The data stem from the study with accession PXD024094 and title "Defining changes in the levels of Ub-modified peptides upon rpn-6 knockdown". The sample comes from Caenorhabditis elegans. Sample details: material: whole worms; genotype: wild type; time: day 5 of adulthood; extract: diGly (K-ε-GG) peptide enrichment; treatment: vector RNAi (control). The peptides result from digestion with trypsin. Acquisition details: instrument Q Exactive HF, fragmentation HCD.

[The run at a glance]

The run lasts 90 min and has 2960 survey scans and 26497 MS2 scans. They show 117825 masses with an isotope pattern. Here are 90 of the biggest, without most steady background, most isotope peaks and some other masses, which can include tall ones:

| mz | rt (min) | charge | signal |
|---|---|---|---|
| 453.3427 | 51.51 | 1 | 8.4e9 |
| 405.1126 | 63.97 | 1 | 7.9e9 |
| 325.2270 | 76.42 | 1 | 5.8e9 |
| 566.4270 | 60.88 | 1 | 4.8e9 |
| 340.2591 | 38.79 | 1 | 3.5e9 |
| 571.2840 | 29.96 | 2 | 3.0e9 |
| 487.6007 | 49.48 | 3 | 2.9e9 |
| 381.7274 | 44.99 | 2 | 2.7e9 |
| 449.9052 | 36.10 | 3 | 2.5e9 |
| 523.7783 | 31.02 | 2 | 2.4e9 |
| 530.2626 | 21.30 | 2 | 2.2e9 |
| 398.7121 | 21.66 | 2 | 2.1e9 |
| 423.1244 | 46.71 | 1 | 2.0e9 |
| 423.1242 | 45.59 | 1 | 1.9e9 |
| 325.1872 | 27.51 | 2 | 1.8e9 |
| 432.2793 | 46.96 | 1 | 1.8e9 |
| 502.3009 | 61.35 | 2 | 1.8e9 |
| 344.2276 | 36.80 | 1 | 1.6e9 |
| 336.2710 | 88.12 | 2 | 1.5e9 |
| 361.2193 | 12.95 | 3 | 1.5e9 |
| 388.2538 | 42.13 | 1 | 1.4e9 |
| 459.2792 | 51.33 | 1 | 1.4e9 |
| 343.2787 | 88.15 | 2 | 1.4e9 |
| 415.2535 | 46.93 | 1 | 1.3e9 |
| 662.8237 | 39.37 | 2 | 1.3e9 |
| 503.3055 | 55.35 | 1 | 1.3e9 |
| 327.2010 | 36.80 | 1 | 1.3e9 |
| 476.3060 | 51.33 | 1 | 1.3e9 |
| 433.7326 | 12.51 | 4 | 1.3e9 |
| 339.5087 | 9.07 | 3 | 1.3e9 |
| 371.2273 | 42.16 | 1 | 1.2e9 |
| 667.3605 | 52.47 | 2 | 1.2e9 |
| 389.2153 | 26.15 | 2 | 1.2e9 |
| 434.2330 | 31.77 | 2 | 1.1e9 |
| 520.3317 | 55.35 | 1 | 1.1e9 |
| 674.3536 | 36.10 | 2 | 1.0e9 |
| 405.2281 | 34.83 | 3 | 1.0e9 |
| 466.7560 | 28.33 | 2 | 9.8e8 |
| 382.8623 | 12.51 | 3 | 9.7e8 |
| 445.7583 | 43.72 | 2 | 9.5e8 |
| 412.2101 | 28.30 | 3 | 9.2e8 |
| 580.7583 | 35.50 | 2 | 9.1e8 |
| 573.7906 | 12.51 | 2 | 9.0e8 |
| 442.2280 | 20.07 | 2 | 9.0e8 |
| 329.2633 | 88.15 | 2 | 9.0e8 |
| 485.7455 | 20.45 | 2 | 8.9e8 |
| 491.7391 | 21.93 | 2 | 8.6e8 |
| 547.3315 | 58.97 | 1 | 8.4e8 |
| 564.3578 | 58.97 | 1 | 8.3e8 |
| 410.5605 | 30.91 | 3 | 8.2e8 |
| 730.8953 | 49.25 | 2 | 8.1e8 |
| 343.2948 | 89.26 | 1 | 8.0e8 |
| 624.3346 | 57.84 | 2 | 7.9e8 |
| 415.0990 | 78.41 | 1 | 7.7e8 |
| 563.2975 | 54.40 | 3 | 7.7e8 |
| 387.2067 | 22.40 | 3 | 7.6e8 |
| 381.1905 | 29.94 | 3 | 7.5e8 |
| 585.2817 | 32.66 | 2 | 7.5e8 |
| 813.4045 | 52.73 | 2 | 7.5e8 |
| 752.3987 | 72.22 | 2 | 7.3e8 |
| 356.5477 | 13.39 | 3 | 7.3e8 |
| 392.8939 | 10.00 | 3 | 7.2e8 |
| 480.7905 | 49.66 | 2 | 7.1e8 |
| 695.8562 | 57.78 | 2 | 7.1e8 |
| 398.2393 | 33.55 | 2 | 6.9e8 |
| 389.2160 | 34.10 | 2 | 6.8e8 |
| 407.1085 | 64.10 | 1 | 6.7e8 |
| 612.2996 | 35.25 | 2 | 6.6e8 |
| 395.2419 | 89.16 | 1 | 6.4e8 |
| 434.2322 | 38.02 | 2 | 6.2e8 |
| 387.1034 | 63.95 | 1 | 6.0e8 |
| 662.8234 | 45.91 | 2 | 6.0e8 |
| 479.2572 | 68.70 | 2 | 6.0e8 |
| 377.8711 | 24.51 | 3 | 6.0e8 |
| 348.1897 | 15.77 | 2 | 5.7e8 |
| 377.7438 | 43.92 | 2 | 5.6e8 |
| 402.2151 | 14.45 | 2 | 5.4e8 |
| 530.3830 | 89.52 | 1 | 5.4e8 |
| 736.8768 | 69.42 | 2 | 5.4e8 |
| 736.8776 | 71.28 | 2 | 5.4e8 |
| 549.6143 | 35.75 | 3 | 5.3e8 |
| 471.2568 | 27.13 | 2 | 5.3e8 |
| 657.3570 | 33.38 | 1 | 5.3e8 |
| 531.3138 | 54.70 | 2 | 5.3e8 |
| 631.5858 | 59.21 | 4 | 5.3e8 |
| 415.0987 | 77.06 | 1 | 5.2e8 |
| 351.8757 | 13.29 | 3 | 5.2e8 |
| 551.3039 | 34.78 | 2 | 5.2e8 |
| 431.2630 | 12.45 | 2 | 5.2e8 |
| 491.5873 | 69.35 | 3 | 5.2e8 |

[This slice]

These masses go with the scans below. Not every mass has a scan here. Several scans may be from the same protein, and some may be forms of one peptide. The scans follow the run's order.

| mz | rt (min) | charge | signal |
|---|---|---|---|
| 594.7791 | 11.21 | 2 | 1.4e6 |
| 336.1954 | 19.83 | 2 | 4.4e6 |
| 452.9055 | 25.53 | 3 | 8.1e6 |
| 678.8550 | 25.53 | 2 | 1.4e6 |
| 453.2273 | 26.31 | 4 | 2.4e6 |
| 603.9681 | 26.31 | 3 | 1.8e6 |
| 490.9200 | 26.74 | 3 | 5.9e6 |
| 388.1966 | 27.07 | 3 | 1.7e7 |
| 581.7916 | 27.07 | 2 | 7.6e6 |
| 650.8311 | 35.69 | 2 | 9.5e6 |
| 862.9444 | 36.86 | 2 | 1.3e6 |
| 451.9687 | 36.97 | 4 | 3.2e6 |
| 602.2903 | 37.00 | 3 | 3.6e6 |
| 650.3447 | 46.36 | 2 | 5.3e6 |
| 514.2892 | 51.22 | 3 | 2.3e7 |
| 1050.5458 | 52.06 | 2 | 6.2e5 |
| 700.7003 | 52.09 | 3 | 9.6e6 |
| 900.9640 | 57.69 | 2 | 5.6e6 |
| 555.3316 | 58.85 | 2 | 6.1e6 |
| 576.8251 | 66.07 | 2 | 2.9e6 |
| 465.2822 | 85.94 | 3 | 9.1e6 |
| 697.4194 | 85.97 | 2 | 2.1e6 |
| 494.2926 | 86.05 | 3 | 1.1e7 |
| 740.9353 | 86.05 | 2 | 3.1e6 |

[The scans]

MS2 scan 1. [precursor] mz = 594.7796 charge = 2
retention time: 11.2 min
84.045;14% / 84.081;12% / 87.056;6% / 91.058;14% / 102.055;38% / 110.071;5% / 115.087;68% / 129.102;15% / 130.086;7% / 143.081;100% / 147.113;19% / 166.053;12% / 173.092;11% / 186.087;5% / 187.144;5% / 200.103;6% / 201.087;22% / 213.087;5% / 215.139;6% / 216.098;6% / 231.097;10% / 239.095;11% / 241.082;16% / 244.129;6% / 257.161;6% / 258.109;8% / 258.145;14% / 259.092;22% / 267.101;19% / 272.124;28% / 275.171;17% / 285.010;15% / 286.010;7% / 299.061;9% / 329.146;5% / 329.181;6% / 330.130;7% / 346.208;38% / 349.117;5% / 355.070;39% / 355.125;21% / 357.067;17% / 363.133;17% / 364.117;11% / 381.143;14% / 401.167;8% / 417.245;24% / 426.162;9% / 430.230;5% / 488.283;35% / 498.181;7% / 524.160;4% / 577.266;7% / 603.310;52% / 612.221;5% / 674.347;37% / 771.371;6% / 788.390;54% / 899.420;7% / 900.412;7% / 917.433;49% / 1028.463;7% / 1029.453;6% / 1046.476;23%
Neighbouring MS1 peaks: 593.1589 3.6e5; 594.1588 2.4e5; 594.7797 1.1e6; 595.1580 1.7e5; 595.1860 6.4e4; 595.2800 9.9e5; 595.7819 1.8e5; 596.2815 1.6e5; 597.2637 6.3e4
Peak labels: 147.113 y1 +K, 275.171 y2 +Q, 346.208 y3 +A, 417.245 y4 +A, 488.283 y5 +A, 603.310 y6 +D, 674.347 y7 +A, 788.390 y8 +N, 917.433 y9 +E, 1046.476 y10 +E, 143.081 b2 +AA, 272.124 b3 +E, 401.167 b4 +E, 129.102 y1-H2O, 130.086 y1-NH3, 257.161 y2-H2O, 258.145 y2-NH3, 329.181 y3-NH3, 899.420 y9-H2O, 900.412 y9-NH3, 1028.463 y10-H2O, 1029.453 y10-NH3, 498.181 b5-NH3, 115.087 a2, 244.129 a3, 173.092 AE-CO internal, 186.087 NA internal, 200.103 AQ internal, 201.087 AE internal, 231.097 EE-CO internal, 241.082 EE-H2O internal, 258.109 ADA internal, 259.092 EE internal, 329.146 ADAA internal, 330.130 AEE internal, 84.045 E-H2O immonium, 84.081 K-NH3 immonium, 87.056 N immonium, 102.055 E immonium
Best candidate: AAEENADAAAQK [very strong]
From: Calponin homology domain-containing protein (chdp-1, P91027)

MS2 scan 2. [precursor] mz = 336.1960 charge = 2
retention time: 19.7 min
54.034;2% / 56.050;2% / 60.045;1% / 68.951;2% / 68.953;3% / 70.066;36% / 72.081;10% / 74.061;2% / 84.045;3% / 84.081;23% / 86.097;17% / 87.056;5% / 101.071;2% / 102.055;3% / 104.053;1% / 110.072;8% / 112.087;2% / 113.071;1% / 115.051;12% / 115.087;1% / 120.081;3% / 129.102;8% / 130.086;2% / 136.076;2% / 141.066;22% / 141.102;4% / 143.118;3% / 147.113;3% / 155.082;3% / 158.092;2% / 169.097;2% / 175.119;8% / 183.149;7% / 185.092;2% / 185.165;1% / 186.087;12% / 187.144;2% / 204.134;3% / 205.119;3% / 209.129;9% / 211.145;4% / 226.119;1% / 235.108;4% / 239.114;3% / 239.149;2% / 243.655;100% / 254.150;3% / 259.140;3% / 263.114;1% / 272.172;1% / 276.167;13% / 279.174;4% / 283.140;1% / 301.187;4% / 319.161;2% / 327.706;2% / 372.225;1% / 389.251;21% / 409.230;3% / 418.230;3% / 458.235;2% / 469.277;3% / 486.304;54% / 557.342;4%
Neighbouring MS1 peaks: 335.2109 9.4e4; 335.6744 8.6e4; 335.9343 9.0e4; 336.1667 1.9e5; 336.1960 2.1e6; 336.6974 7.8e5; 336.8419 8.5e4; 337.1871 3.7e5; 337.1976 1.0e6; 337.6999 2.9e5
Peak labels: 175.119 y1 +R, 276.167 y2 +T, 389.251 y3 +L, 486.304 y4 +P, 243.655 y4²⁺, 557.342 y5 +A, 279.174 y5²⁺, 115.051 b2 +GG, 186.087 b3 +A, 283.140 b4 +P, 259.140 y2-NH3, 372.225 y3-NH3, 469.277 y4-NH3, 87.056 a2, 158.092 a3, 141.102 AP-CO internal, 169.097 AP internal, 183.149 PL-CO internal, 211.145 PL internal, 226.119 GAP internal, 70.066 P immonium, 74.061 T immonium, 86.097 L/I immonium, 112.087 R-NH3 immonium
Best candidate: GGAPLTR [very strong]
From: Mesocentin (dig-1, Q09165)

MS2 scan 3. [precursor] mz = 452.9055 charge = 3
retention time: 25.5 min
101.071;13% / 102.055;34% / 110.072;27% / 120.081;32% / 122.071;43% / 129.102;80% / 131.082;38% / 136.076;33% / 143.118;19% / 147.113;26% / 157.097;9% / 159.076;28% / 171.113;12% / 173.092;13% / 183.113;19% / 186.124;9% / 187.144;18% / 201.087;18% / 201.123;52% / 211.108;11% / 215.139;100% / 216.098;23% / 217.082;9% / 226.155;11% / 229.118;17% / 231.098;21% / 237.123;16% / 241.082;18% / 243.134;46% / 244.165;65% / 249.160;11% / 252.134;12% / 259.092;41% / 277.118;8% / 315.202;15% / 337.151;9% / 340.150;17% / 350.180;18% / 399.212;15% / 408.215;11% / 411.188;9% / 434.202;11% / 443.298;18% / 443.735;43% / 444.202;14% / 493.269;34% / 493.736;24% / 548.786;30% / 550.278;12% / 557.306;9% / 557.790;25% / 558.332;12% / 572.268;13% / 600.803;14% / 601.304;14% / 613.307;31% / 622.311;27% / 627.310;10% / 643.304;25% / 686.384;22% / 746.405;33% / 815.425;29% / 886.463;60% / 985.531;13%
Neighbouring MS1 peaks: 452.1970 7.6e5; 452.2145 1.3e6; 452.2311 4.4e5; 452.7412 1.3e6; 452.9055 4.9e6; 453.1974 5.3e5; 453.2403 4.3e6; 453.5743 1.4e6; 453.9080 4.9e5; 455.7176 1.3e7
Peak labels: 147.113 y1 +K, 244.165 y2 +P, 315.202 y3 +A, 443.298 y4 +K, 686.384 y6 +QD, 815.425 y7 +E, 408.215 y7²⁺, 886.463 y8 +A, 443.735 y8²⁺, 985.531 y9 +V, 493.269 y9²⁺, 557.790 y10²⁺ +E, 622.311 y11²⁺ +E, 243.134 b2 +IE, 129.102 y1-H2O, 226.155 y2-H2O, 399.212 y7-H2O²⁺, 548.786 y10-H2O²⁺, 613.307 y11-H2O²⁺, 215.139 a2, 143.118 VA-CO internal, 171.113 VA internal, 173.092 AE-CO internal, 201.087 AE internal, 201.123 EV-CO internal, 211.108 EV-H2O internal, 229.118 EV internal, 231.098 EE-CO internal, 241.082 EE-H2O internal, 259.092 EE internal, 101.071 Q immonium, 102.055 E immonium
Best candidate: IEEVAEQDKAPK [very strong]
From: Calponin homology domain-containing protein (chdp-1, P91027)

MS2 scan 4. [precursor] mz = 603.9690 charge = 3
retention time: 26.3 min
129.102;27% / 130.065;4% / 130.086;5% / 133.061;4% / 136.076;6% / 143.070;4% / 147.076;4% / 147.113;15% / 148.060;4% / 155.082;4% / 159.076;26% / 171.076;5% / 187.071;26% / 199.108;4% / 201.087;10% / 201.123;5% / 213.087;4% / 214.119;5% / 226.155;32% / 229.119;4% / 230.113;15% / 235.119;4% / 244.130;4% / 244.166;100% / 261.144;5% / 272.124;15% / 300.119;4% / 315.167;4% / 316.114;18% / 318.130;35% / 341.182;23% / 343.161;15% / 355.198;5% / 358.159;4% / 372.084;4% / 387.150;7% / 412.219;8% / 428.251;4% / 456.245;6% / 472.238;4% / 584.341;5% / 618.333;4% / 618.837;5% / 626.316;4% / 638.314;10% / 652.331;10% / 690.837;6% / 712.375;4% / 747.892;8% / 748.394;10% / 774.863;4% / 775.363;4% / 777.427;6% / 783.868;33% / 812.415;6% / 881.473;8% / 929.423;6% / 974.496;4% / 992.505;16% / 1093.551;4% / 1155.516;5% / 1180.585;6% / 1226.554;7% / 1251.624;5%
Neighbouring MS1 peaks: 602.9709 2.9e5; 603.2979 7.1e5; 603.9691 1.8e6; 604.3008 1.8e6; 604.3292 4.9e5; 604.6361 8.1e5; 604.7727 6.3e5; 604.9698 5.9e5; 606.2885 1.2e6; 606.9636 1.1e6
Peak labels: 147.113 y1 +K, 244.166 y2 +P, 584.341 y5 +PKD, 881.473 y8 +PEA, 618.333 y11²⁺ +PKE, 712.375 y13²⁺ +ST, 747.892 y14²⁺ +A, 812.415 y15²⁺ +E, 187.071 b2 +DA, 316.114 b3 +E, 387.150 b4 +A, 929.423 b9, 1155.516 b11 +PE, 1226.554 b12 +A, 783.868 b15²⁺ +PKD, 129.102 y1-H2O, 130.086 y1-NH3, 226.155 y2-H2O, 341.182 y3-H2O, 992.505 y9-H2O, 774.863 b15-H2O²⁺, 159.076 a2, 199.108 TP internal, 201.087 AE internal, 213.087 DP internal, 244.130 KD internal, 272.124 AEA internal, 355.198 PKE internal, 412.219 APKD internal, 456.245 TPKE internal, 638.314 PEAPKD internal, 652.331 PKEPEA internal, 618.837 y11²⁺ isotope, 748.394 y14²⁺ isotope, 775.363 b15-H2O²⁺ isotope
Best candidate: DAEASTPKEPEAPKDPK [very strong]
From: Calponin homology domain-containing protein (chdp-1, P91027)

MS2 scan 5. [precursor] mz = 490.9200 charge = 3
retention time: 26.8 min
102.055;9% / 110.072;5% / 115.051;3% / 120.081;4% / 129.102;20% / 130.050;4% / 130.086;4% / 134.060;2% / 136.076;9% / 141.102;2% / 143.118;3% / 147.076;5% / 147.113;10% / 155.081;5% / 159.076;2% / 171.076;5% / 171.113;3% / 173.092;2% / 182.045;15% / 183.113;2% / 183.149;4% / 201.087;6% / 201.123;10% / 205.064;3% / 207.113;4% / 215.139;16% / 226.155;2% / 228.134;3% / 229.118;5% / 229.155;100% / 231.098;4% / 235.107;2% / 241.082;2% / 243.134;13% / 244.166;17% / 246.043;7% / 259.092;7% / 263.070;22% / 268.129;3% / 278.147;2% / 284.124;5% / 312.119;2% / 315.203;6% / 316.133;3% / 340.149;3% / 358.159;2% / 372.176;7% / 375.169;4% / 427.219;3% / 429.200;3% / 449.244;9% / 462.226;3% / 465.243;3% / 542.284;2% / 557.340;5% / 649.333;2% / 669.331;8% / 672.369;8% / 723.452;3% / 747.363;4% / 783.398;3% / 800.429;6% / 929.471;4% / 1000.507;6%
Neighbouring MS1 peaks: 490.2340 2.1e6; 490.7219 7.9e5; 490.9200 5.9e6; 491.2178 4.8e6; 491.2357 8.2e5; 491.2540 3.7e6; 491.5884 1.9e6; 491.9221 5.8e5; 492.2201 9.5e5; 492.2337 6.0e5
Against scan 3, this peptide measures about 114.04 Da heavier. Recurring here: scan 3's b2, y1, y2 and y3. Moved by the same mass, divided by the ion's charge: scan 3's y4 to 557.340, y6 to 800.429, y7 to 929.471, y7²⁺ to 465.243, y8 to 1000.507.
Peak labels: 147.113 y1 +K, 244.166 y2 +P, 315.203 y3 +A, 557.340 y4 +K[+114.0429], 672.369 y5 +D, 800.429 y6 +Q, 929.471 y7 +E, 465.243 y7²⁺, 1000.507 y8 +A, 243.134 b2 +IE, 372.176 b3 +E, 542.284 b5 +VA, 129.102 y1-H2O, 130.086 y1-NH3, 226.155 y2-H2O, 783.398 y6-NH3, 215.139 a2, 340.149 EEV-H2O internal, 358.159 EEV internal, 429.200 EEVA internal, 102.055 E immonium
Best candidate: IEEVAEQDK[+114.0429]APK [very strong]
From: Calponin homology domain-containing protein (chdp-1, P91027)

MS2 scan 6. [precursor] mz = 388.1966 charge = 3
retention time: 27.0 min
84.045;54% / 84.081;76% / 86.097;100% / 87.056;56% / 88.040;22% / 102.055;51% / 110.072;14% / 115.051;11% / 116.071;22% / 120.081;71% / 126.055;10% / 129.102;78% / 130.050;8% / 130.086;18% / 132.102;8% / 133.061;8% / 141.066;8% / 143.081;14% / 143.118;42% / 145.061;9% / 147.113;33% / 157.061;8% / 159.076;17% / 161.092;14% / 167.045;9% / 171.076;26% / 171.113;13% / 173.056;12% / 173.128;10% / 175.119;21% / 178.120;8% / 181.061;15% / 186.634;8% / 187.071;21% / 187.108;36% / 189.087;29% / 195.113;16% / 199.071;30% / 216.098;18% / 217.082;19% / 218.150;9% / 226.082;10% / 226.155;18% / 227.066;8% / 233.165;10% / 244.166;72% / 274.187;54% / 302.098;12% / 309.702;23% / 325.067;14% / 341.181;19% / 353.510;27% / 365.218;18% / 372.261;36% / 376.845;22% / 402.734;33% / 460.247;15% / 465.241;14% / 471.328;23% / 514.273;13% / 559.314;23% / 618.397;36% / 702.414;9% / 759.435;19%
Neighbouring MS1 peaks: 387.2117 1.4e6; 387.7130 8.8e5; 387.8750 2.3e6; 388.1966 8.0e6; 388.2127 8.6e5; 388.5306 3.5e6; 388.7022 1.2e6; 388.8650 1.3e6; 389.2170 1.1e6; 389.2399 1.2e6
Peak labels: 147.113 y1 +K, 244.166 y2 +P, 372.261 y3 +K, 186.634 y3²⁺, 471.328 y4 +V, 618.397 y5 +F, 309.702 y5²⁺, 402.734 y7²⁺ +GE, 460.247 y8²⁺ +D, 129.102 y1-H2O, 130.086 y1-NH3, 226.155 y2-H2O, 178.120 y3-NH3²⁺, 365.218 y6-H2O²⁺, 226.082 b2-H2O, 227.066 b2-NH3, 87.056 a1, 216.098 a2, 302.098 EDG internal, 84.045 E-H2O immonium, 84.081 K-NH3 immonium, 88.040 D immonium, 102.055 E immonium, 120.081 F immonium
Best candidate: NEDGEFVKPK [very strong]
From: Mesocentin (dig-1, Q09165)

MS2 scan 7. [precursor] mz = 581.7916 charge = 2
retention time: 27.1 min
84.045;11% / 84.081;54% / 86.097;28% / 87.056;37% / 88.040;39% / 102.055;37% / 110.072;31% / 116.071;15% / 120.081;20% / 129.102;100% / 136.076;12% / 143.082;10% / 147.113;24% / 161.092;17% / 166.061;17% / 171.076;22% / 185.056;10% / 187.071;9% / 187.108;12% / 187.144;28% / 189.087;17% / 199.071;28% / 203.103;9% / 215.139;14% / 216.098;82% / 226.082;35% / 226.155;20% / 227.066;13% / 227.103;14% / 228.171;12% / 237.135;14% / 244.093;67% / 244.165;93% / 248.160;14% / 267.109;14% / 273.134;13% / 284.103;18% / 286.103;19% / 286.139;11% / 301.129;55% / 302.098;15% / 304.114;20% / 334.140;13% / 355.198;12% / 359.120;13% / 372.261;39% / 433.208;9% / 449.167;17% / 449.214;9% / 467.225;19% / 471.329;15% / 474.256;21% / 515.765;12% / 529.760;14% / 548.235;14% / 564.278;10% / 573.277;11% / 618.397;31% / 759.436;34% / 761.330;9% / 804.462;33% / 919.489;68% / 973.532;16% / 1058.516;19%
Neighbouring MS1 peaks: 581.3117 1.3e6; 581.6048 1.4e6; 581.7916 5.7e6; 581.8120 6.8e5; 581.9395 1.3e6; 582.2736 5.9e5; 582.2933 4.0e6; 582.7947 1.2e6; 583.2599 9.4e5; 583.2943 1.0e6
Same neutral mass as scan 6, at another charge and at about the same time. Recurring here: scan 6's y1, y2, y3, y4 and y5.
Peak labels: 147.113 y1 +K, 244.165 y2 +P, 372.261 y3 +K, 471.329 y4 +V, 618.397 y5 +F, 804.462 y7 +GE, 919.489 y8 +D, 244.093 b2 +NE, 359.120 b3 +D, 129.102 y1-H2O, 226.155 y2-H2O, 515.765 y9-H2O²⁺, 226.082 b2-H2O, 227.066 b2-NH3, 87.056 a1, 216.098 a2, 573.277 parent-NH3²⁺, 302.098 EDG internal, 334.140 GEF internal, 433.208 GEFV internal, 449.167 DGEF internal, 84.045 E-H2O immonium, 84.081 K-NH3 immonium, 88.040 D immonium, 102.055 E immonium, 120.081 F immonium
Best candidate: NEDGEFVKPK [very strong]
From: Mesocentin (dig-1, Q09165)

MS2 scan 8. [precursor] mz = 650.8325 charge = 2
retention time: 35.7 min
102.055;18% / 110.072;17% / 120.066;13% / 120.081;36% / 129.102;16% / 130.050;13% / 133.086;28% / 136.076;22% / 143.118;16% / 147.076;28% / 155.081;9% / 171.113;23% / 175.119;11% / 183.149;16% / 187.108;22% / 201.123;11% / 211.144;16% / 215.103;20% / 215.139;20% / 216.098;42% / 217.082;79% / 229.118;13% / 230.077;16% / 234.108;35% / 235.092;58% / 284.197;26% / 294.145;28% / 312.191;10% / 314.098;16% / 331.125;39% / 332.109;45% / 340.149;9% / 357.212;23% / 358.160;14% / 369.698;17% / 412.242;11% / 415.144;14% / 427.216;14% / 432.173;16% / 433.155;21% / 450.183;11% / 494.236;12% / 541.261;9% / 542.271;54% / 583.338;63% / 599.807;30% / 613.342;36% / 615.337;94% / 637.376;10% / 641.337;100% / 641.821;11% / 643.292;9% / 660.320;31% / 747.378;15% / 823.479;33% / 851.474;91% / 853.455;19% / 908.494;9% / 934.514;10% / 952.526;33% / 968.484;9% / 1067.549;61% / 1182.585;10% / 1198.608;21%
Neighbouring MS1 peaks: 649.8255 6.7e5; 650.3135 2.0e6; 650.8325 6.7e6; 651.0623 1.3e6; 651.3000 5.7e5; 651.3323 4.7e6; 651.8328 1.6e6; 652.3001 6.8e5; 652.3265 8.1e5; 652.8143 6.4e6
Peak labels: 120.066 y1 +T, 234.108 y2 +N, 450.183 y4 +TD, 660.320 y6 +PI, 215.103 b2 +VD, 542.271 b5 +GNR, 641.337 b6 +V, 369.698 b7²⁺ +P, 851.474 b8 +I, 952.526 b9 +T, 1067.549 b10 +D, 102.055 y1-H2O, 216.098 y2-H2O, 217.082 y2-NH3, 331.125 y3-H2O, 332.109 y3-NH3, 432.173 y4-H2O, 433.155 y4-NH3, 643.292 y6-NH3, 934.514 b9-H2O, 187.108 a2, 613.342 a6, 823.479 a8, 641.821 parent-H2O²⁺, 183.149 PI-CO internal, 211.144 PI internal, 215.139 IT internal, 230.077 DN internal, 312.191 PIT internal, 427.216 PITD internal, 541.261 PITDN internal
Best candidate: VDGNRVPITDNT [strong]
From: Large ribosomal subunit protein uL30 (rpl-7, O01802)

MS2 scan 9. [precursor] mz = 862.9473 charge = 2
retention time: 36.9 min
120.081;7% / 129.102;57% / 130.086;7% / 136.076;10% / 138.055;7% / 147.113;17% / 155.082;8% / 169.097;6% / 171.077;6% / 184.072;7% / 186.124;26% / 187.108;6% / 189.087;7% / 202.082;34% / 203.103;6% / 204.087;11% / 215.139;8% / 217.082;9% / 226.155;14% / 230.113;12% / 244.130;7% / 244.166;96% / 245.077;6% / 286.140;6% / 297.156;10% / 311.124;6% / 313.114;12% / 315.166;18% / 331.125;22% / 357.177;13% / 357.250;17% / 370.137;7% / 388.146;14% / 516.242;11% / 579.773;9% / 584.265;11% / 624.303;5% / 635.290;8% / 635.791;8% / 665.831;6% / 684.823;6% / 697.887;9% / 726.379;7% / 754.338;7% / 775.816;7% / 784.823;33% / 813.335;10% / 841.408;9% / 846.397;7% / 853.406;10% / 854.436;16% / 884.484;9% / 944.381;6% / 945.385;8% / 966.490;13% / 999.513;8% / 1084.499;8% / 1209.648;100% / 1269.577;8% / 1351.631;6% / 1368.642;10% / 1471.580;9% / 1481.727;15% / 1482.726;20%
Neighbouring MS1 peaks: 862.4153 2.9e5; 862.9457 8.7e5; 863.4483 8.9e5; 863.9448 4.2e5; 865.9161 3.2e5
Peak labels: 147.113 y1 +K, 244.166 y2 +P, 357.250 y3 +L, 884.484 y8, 999.513 y9 +D, 1209.648 y11 +PI, 697.887 y13²⁺ +GK, 202.082 b2 +NS, 331.125 b3 +E, 388.146 b4 +G, 516.242 b5 +K, 726.379 b7 +PI, 841.408 b8 +D, 1084.499 b10 +EN, 1269.577 b12 +GQ, 635.290 b12²⁺, 1368.642 b13 +V, 684.823 b13²⁺, 1481.727 b14 +L, 129.102 y1-H2O, 130.086 y1-NH3, 226.155 y2-H2O, 184.072 b2-H2O, 313.114 b3-H2O, 370.137 b4-H2O, 854.436 parent-NH3²⁺, 186.124 GK internal, 189.087 SE-CO internal, 217.082 SE internal, 245.077 DE internal, 297.156 EGK-H2O internal, 315.166 EGK internal, 635.791 b12²⁺ isotope, 1482.726 b14 isotope
Best candidate: NSEGKPIDENGQVLPK [very strong]
From: Mesocentin (dig-1, Q09165)

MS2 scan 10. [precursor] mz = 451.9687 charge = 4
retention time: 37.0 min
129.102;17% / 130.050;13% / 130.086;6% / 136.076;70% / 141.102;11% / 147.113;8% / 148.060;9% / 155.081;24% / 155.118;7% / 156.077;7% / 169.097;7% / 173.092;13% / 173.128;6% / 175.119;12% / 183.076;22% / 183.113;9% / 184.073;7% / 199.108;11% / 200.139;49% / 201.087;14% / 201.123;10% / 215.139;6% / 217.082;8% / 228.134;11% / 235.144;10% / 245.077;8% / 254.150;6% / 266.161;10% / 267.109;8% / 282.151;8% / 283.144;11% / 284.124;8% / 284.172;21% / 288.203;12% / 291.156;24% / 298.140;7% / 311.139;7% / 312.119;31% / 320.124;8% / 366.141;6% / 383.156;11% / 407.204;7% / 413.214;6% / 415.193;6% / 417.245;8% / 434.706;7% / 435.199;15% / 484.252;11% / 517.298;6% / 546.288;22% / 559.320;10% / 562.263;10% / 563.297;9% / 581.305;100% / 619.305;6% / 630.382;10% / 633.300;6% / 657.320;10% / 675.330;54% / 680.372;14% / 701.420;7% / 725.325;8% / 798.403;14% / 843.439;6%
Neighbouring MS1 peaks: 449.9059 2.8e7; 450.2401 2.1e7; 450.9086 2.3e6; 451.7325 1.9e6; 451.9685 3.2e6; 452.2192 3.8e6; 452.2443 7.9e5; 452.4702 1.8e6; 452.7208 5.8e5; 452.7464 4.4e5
Peak labels: 147.113 y1 +K, 284.172 y2 +H, 413.214 y3 +E, 484.252 y4 +A, 581.305 y5 +P, 291.156 y5²⁺, 680.372 y6 +V, 843.439 y7 +Y, 201.087 b2 +EA, 129.102 y1-H2O, 130.086 y1-NH3, 266.161 y2-H2O, 563.297 y5-H2O, 282.151 y5-H2O²⁺, 183.076 b2-H2O, 312.119 b3-H2O, 383.156 b4-H2O, 173.092 a2, 141.102 PA-CO internal, 169.097 PA internal, 267.109 EH internal, 283.144 FY-CO internal, 298.140 PAE internal, 311.139 FY internal, 320.124 GDF internal, 415.193 K[+114.0429]GD internal, 435.199 PAEH internal, 562.263 K[+114.0429]GDF internal, 136.076 Y immonium
Best candidate: EAEAK[+114.0429]GDFYVPAEHK [very strong]
From: Large ribosomal subunit protein uL30 (rpl-7, O01802)

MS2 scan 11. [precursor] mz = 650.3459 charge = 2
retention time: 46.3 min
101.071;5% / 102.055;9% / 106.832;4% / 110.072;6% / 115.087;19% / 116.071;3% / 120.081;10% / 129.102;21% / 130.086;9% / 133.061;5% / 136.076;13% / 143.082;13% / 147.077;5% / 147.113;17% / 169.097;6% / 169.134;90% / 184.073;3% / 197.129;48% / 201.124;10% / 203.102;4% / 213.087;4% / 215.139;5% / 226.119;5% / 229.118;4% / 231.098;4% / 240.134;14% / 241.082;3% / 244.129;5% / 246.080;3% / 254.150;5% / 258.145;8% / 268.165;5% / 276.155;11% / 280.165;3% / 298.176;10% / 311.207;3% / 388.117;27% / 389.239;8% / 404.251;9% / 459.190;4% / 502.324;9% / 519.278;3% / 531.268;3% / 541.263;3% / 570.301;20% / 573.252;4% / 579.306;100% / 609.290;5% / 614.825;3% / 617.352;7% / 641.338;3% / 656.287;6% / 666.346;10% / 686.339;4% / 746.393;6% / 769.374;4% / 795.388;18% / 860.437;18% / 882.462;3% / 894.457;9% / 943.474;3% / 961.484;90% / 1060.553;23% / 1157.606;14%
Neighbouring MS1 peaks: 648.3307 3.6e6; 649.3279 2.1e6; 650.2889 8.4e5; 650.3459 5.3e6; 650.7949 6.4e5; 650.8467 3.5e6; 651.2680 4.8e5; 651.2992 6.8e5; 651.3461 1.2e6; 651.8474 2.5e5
Peak labels: 147.113 y1 +K, 276.155 y2 +E, 389.239 y3 +L, 502.324 y4 +L, 617.352 y5 +D, 746.393 y6 +E, 860.437 y7 +N, 961.484 y8 +T, 1060.553 y9 +V, 1157.606 y10 +P, 579.306 y10²⁺, 614.825 y11²⁺ +A, 143.082 b2 +AA, 240.134 b3 +P, 129.102 y1-H2O, 130.086 y1-NH3, 258.145 y2-H2O, 943.474 y8-H2O, 570.301 y10-H2O²⁺, 115.087 a2, 641.338 parent-H2O²⁺, 169.097 AP internal, 169.134 PV-CO internal, 197.129 PV internal, 201.124 VT internal, 229.118 DL internal, 268.165 APV internal, 280.165 PVT-H2O internal, 298.176 PVT internal, 541.263 PVTNE internal, 656.287 PVTNED internal, 102.055 E immonium
Best candidate: AAPVTNEDLLEK [very strong]
From: Calponin homology domain-containing protein (chdp-1, P91027)

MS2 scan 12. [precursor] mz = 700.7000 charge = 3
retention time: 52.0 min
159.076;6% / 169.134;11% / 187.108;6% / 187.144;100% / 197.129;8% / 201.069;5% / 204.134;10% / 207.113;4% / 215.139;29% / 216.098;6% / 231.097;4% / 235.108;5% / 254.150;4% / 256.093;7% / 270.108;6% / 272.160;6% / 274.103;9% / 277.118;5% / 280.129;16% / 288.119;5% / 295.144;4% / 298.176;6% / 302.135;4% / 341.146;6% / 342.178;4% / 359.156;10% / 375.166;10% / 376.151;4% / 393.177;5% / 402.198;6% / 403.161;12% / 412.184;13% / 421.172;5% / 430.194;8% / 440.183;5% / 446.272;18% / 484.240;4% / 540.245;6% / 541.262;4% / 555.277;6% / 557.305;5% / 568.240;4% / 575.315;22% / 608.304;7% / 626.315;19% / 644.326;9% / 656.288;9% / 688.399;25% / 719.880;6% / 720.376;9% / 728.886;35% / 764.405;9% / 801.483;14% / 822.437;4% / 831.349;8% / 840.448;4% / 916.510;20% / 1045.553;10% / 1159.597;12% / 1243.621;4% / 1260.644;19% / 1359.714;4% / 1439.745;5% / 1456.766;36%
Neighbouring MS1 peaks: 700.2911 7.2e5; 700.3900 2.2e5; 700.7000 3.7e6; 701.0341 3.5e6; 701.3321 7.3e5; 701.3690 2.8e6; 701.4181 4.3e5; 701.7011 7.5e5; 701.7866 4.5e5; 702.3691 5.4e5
Peak labels: 204.134 y2 +GK, 446.272 y3 +K[+114.0429], 575.315 y4 +E, 688.399 y5 +L, 801.483 y6 +L, 916.510 y7 +D, 1045.553 y8 +E, 1159.597 y9 +N, 1260.644 y10 +T, 1359.714 y11 +V, 1456.766 y12 +P, 728.886 y12²⁺, 764.405 y13²⁺ +A, 215.139 b2 +TL, 272.160 b3 +G, 644.326 b7, 840.448 b9 +PV, 187.108 y2-NH3, 557.305 y4-H2O, 1243.621 y10-NH3, 1439.745 y12-NH3, 719.880 y12-H2O²⁺, 720.376 y12-NH3²⁺, 197.129 b2-H2O, 254.150 b3-H2O, 484.240 b5-H2O, 555.277 b6-H2O, 626.315 b7-H2O, 822.437 b9-H2O, 187.144 a2, 159.076 GT internal, 216.098 TN internal, 231.097 TE internal, 270.108 GTE-H2O internal, 288.119 GTE internal, 298.176 PVT internal, 302.135 TEA internal, 359.156 GTEA internal, 541.262 PVTNE internal, 656.288 PVTNED internal
Best candidate: TLGTEAAPVTNEDLLEK[+114.0429]GK [very strong]
From: Calponin homology domain-containing protein (chdp-1, P91027)

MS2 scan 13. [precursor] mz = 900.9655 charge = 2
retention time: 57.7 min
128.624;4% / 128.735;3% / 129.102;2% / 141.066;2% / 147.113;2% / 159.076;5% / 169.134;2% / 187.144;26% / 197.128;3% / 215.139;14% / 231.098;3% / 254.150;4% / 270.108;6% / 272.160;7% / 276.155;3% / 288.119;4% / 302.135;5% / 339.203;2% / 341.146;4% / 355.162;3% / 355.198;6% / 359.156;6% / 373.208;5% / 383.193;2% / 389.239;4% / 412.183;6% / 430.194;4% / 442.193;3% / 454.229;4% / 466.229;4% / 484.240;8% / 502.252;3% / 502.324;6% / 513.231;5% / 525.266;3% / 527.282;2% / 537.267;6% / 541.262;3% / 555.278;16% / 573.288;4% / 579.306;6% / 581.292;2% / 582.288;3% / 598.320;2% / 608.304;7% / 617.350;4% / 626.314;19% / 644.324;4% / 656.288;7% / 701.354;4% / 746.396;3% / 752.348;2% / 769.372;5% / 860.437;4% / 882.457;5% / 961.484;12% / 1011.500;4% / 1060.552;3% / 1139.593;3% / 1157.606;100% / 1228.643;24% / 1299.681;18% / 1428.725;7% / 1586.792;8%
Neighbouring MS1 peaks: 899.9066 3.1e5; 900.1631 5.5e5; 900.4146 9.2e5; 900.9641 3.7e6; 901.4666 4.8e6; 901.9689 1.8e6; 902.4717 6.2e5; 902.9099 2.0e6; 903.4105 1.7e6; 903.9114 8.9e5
Against scan 11, this peptide measures about 501.24 Da heavier. Shared peaks include scan 11's y4, y5, y6, y7, y8, y9, y10 and y10²⁺. Moved by the same mass: scan 11's b2 to 644.324 (b7 here).
Peak labels: 147.113 y1 +K, 276.155 y2 +E, 389.239 y3 +L, 502.324 y4 +L, 617.350 y5 +D, 746.396 y6 +E, 860.437 y7 +N, 961.484 y8 +T, 1060.552 y9 +V, 1157.606 y10 +P, 579.306 y10²⁺, 1228.643 y11 +A, 1299.681 y12 +A, 1428.725 y13 +E, 1586.792 y15 +GT, 215.139 b2 +TL, 272.160 b3 +G, 373.208 b4 +T, 502.252 b5 +E, 573.288 b6 +A, 644.324 b7 +A, 129.102 y1-H2O, 1139.593 y10-H2O, 197.128 b2-H2O, 254.150 b3-H2O, 355.198 b4-H2O, 484.240 b5-H2O, 555.278 b6-H2O, 626.314 b7-H2O, 187.144 a2, 141.066 GT-H2O internal, 159.076 GT internal, 231.098 TE internal, 270.108 GTE-H2O internal, 288.119 GTE internal, 302.135 TEA internal, 339.203 AAPV internal, 359.156 GTEA internal, 541.262 PVTNE internal, 656.288 PVTNED internal
Best candidate: TLGTEAAPVTNEDLLEK [very strong]
From: Calponin homology domain-containing protein (chdp-1, P91027)

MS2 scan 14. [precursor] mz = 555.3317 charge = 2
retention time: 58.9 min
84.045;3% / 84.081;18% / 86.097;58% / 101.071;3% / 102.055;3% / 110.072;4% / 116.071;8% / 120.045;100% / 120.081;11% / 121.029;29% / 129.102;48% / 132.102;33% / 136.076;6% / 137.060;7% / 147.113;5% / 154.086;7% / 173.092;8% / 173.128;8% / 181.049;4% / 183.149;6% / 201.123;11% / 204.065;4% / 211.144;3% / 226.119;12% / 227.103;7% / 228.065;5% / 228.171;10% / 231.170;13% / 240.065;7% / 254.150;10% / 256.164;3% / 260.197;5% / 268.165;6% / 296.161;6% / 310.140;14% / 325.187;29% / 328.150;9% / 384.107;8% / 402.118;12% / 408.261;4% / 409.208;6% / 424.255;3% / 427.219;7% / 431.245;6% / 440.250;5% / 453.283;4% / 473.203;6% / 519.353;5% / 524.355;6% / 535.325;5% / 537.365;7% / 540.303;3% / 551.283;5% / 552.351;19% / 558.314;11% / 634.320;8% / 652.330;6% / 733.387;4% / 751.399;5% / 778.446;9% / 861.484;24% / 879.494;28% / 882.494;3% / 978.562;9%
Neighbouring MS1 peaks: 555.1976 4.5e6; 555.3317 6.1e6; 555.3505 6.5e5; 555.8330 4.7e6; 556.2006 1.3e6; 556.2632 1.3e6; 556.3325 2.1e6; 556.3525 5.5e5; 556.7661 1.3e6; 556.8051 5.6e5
Peak labels: 132.102 y1 +L, 231.170 y2 +V, 558.314 y5 +PET, 882.494 y8 +PQV, 228.171 b2 +KV, 453.283 b4 +PQ, 552.351 b5 +V, 778.446 b7 +PE, 879.494 b8 +T, 440.250 b8²⁺, 978.562 b9 +V, 540.303 y5-H2O, 211.144 b2-NH3, 535.325 b5-NH3, 268.165 b5-NH3²⁺, 861.484 b8-H2O, 431.245 b8-H2O²⁺, 524.355 a5, 310.140 PET-H2O internal, 325.187 VPQ internal, 328.150 PET internal, 424.255 VPQV internal, 427.219 VPET internal, 551.283 PQVPE internal, 652.330 PQVPET internal, 84.045 E-H2O immonium, 84.081 K-NH3 immonium, 86.097 L/I immonium, 101.071 Q immonium, 102.055 E immonium
Best candidate: KVPQVPETVL [very strong]
From: Large ribosomal subunit protein uL30 (rpl-7, O01802)

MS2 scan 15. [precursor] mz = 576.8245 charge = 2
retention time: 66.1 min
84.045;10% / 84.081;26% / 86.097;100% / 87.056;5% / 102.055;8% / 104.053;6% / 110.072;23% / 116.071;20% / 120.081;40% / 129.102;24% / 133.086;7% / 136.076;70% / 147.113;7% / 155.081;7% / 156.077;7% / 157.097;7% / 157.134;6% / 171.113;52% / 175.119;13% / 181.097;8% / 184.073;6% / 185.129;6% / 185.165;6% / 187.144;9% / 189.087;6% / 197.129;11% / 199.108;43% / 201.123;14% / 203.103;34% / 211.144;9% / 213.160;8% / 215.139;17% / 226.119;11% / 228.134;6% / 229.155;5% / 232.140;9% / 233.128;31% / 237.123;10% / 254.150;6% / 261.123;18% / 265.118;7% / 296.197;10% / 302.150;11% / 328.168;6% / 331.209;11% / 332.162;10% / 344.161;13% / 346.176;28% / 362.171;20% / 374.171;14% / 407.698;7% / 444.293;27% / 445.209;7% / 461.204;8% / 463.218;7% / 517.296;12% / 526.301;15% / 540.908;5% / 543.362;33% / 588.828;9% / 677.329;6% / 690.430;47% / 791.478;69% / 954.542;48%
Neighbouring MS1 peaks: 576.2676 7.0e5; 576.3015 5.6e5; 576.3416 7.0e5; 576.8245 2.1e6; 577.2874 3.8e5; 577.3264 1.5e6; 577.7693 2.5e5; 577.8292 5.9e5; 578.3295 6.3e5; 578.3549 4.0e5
Peak labels: 175.119 y1 +R, 232.140 y2 +G, 331.209 y3 +V, 444.293 y4 +I, 543.362 y5 +V, 690.430 y6 +F, 791.478 y7 +T, 954.542 y8 +Y, 526.301 y9²⁺ +P, 199.108 b2 +TP, 362.171 b3 +Y, 463.218 b4 +T, 517.296 y9-H2O²⁺, 181.097 b2-H2O, 344.161 b3-H2O, 445.209 b4-H2O, 171.113 a2, 129.102 VG-CO internal, 157.097 VG internal, 185.165 VI-CO internal, 213.160 VI internal, 233.128 PY-CO internal, 237.123 YT-CO internal, 261.123 PY internal, 265.118 YT internal, 86.097 L/I immonium, 120.081 F immonium, 136.076 Y immonium
Best candidate: TPYTFVIVGR [very strong]
From: Mesocentin (dig-1, Q09165)

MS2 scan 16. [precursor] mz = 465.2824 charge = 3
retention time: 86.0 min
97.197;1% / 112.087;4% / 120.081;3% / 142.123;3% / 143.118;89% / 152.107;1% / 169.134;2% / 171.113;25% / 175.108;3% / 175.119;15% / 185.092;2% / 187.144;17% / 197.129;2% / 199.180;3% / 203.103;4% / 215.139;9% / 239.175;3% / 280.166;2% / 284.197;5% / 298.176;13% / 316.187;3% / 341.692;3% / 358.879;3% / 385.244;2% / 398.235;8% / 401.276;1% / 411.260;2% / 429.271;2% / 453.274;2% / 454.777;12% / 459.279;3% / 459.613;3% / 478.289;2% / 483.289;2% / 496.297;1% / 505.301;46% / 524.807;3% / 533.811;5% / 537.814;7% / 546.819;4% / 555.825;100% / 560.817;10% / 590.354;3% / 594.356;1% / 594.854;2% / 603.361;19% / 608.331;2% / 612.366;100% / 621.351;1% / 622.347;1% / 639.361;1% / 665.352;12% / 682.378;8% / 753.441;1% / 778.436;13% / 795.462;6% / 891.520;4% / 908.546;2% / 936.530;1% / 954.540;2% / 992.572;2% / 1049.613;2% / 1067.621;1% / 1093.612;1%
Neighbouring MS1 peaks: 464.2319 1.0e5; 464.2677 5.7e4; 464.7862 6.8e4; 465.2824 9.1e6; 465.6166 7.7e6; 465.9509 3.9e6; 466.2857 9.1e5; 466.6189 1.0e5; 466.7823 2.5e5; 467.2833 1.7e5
Peak labels: 175.119 y1 +R, 478.289 y3 +FR, 682.378 y5 +GF, 341.692 y5²⁺, 795.462 y6 +L, 398.235 y6²⁺, 908.546 y7 +I, 454.777 y7²⁺, 505.301 y8²⁺ +T, 555.825 y9²⁺ +T, 612.366 y10²⁺ +L, 171.113 b2 +GL, 284.197 b3 +L, 385.244 b4 +T, 608.331 y4-NH3, 665.352 y5-NH3, 778.436 y6-NH3, 891.520 y7-NH3, 992.572 y8-NH3, 496.297 y8-H2O²⁺, 1093.612 y9-NH3, 546.819 y9-H2O²⁺, 603.361 y10-H2O²⁺, 143.118 a2, 459.279 parent-H2O³⁺, 175.108 TT-CO internal, 185.092 TT-H2O internal, 187.144 LT-CO internal, 197.129 LT-H2O internal, 203.103 TT internal, 215.139 LT internal, 298.176 LTT-H2O internal, 316.187 LTT internal, 429.271 LLTT internal, 112.087 R-NH3 immonium, 120.081 F immonium, 459.613 parent-H2O³⁺ isotope
Best candidate: GLLTTILGFFRR [very strong]
From: Calponin homology domain-containing protein (chdp-1, P91027)

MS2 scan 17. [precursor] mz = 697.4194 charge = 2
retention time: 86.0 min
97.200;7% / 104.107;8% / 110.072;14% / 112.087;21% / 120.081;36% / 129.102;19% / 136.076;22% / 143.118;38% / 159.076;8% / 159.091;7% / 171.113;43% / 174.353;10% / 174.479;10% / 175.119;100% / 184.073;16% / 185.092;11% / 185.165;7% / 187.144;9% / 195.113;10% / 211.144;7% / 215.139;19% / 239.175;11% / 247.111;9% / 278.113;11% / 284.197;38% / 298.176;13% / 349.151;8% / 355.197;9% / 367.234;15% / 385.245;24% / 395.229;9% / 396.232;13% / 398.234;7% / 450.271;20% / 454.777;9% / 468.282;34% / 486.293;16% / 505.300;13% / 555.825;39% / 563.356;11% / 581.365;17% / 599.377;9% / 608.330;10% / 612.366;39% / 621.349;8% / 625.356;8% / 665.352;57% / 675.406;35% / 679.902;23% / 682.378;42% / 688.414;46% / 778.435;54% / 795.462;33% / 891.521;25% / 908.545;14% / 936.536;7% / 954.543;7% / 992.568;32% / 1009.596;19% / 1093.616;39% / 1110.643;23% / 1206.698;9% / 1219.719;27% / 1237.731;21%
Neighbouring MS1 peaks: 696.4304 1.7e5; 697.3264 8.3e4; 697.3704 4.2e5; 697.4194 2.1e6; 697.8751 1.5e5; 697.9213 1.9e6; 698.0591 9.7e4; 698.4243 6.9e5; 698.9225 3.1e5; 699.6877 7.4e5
The same neutral mass as scan 16, at another charge and at about the same time. The peaks in common include that scan's y5, y6, y6²⁺, y7, y7²⁺, y8²⁺, y9²⁺ and y10²⁺.
Peak labels: 175.119 y1 +R, 625.356 y4 +FFR, 682.378 y5 +G, 795.462 y6 +L, 398.234 y6²⁺, 908.545 y7 +I, 454.777 y7²⁺, 1009.596 y8 +T, 505.300 y8²⁺, 1110.643 y9 +T, 555.825 y9²⁺, 612.366 y10²⁺ +L, 171.113 b2 +GL, 284.197 b3 +L, 385.245 b4 +T, 486.293 b5 +T, 599.377 b6 +I, 1219.719 b11, 608.330 y4-NH3, 665.352 y5-NH3, 778.435 y6-NH3, 891.521 y7-NH3, 992.568 y8-NH3, 1093.616 y9-NH3, 1206.698 y10-NH3, 367.234 b4-H2O, 468.282 b5-H2O, 581.365 b6-H2O, 143.118 a2, 688.414 parent-H2O²⁺, 187.144 LT-CO internal, 215.139 LT internal, 112.087 R-NH3 immonium, 120.081 F immonium
Best candidate: GLLTTILGFFRR [very strong]
From: Calponin homology domain-containing protein (chdp-1, P91027)

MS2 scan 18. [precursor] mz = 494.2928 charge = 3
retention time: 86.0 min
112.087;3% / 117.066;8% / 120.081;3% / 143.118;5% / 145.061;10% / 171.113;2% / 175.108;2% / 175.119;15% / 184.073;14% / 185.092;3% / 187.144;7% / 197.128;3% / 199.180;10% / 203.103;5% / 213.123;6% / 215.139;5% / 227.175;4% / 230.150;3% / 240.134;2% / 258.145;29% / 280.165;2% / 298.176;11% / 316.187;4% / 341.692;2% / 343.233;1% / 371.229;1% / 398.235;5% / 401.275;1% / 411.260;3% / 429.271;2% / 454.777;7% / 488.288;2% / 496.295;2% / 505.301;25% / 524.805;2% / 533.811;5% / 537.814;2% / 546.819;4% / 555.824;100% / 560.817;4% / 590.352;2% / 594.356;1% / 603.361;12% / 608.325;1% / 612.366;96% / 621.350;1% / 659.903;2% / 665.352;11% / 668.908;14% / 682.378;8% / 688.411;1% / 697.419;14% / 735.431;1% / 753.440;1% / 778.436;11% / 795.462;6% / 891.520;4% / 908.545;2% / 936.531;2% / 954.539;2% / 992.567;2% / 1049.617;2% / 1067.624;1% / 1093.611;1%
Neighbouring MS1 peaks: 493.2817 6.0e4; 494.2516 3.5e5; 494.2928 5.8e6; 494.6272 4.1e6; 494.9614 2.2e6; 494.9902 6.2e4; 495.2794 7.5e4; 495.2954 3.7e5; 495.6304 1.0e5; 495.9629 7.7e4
Against scan 16, this peptide measures about 87.03 Da heavier. Shared peaks include that scan's y5²⁺, y6, y6²⁺, y7, y7²⁺, y8²⁺, y9²⁺ and y10²⁺. Moved by the same mass: that scan's b2 to 258.145 (b3 here), b3 to 371.229 (b4 here).
Peak labels: 175.119 y1 +R, 682.378 y5, 341.692 y5²⁺, 795.462 y6 +L, 398.235 y6²⁺, 908.545 y7 +I, 454.777 y7²⁺, 505.301 y8²⁺ +T, 555.824 y9²⁺ +T, 612.366 y10²⁺ +L, 668.908 y11²⁺ +L, 697.419 y12²⁺ +G, 145.061 b2 +SG, 258.145 b3 +L, 371.229 b4 +L, 608.325 y4-NH3, 665.352 y5-NH3, 778.436 y6-NH3, 891.520 y7-NH3, 992.567 y8-NH3, 496.295 y8-H2O²⁺, 1093.611 y9-NH3, 546.819 y9-H2O²⁺, 603.361 y10-H2O²⁺, 659.903 y11-H2O²⁺, 688.411 y12-H2O²⁺, 240.134 b3-H2O, 117.066 a2, 230.150 a3, 343.233 a4, 488.288 parent-H2O³⁺, 143.118 GL-CO internal, 171.113 GL internal, 175.108 TT-CO internal, 185.092 TT-H2O internal, 187.144 LT-CO internal, 197.128 LT-H2O internal, 199.180 LL-CO internal, 203.103 TT internal, 215.139 LT internal, 227.175 LL internal, 298.176 LTT-H2O internal, 316.187 LTT internal, 429.271 LLTT internal, 112.087 R-NH3 immonium, 120.081 F immonium
Best candidate: SGLLTTILGFFRR [very strong]
From: Calponin homology domain-containing protein (chdp-1, P91027)

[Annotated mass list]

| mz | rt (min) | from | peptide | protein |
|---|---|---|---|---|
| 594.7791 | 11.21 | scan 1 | AAEENADAAAQK | chdp-1 |
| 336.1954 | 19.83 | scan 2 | GGAPLTR | dig-1 |
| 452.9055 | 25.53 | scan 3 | IEEVAEQDKAPK | chdp-1 |
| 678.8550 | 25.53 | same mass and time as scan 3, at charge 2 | IEEVAEQDKAPK | chdp-1 |
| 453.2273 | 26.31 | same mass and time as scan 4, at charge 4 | DAEASTPKEPEAPKDPK | chdp-1 |
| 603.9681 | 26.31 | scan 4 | DAEASTPKEPEAPKDPK | chdp-1 |
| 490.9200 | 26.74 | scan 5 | IEEVAEQDK[+114.0429]APK | chdp-1 |
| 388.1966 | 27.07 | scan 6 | NEDGEFVKPK | dig-1 |
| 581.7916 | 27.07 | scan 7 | NEDGEFVKPK | dig-1 |
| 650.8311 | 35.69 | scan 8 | VDGNRVPITDNT | rpl-7 |
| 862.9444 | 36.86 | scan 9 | NSEGKPIDENGQVLPK | dig-1 |
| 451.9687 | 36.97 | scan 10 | EAEAK[+114.0429]GDFYVPAEHK | rpl-7 |
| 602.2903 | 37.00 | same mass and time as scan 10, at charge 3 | EAEAK[+114.0429]GDFYVPAEHK | rpl-7 |
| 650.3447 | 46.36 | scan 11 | AAPVTNEDLLEK | chdp-1 |
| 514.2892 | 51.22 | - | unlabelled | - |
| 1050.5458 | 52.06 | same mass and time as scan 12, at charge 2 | TLGTEAAPVTNEDLLEK[+114.0429]GK | chdp-1 |
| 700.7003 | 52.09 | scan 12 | TLGTEAAPVTNEDLLEK[+114.0429]GK | chdp-1 |
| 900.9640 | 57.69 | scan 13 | TLGTEAAPVTNEDLLEK | chdp-1 |
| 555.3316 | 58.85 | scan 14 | KVPQVPETVL | rpl-7 |
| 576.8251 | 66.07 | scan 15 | TPYTFVIVGR | dig-1 |
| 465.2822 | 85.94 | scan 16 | GLLTTILGFFRR | chdp-1 |
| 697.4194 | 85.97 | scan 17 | GLLTTILGFFRR | chdp-1 |
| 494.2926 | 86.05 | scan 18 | SGLLTTILGFFRR | chdp-1 |
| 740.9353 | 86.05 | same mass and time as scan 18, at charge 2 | SGLLTTILGFFRR | chdp-1 |

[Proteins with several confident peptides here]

- Scans 1, 3, 4, 5, 11, 12, 13, 16, 17 and 18: 8 peptides of Calponin homology domain-containing protein (chdp-1, P91027). These scans cover residues 8-19, 89-105, 183-194, 211-229 and 270-282 of its 338 residues.
- Scans 2, 6, 7, 9 and 15: 4 peptides of Mesocentin (dig-1, Q09165). These scans cover residues 650-659, 1966-1972 and 6931-6956 of its 13100 residues.
- Scans 8, 10 and 14: 3 peptides of Large ribosomal subunit protein uL30 (rpl-7, O01802). These scans cover residues 6-15, 70-84 and 158-169 of its 244 residues.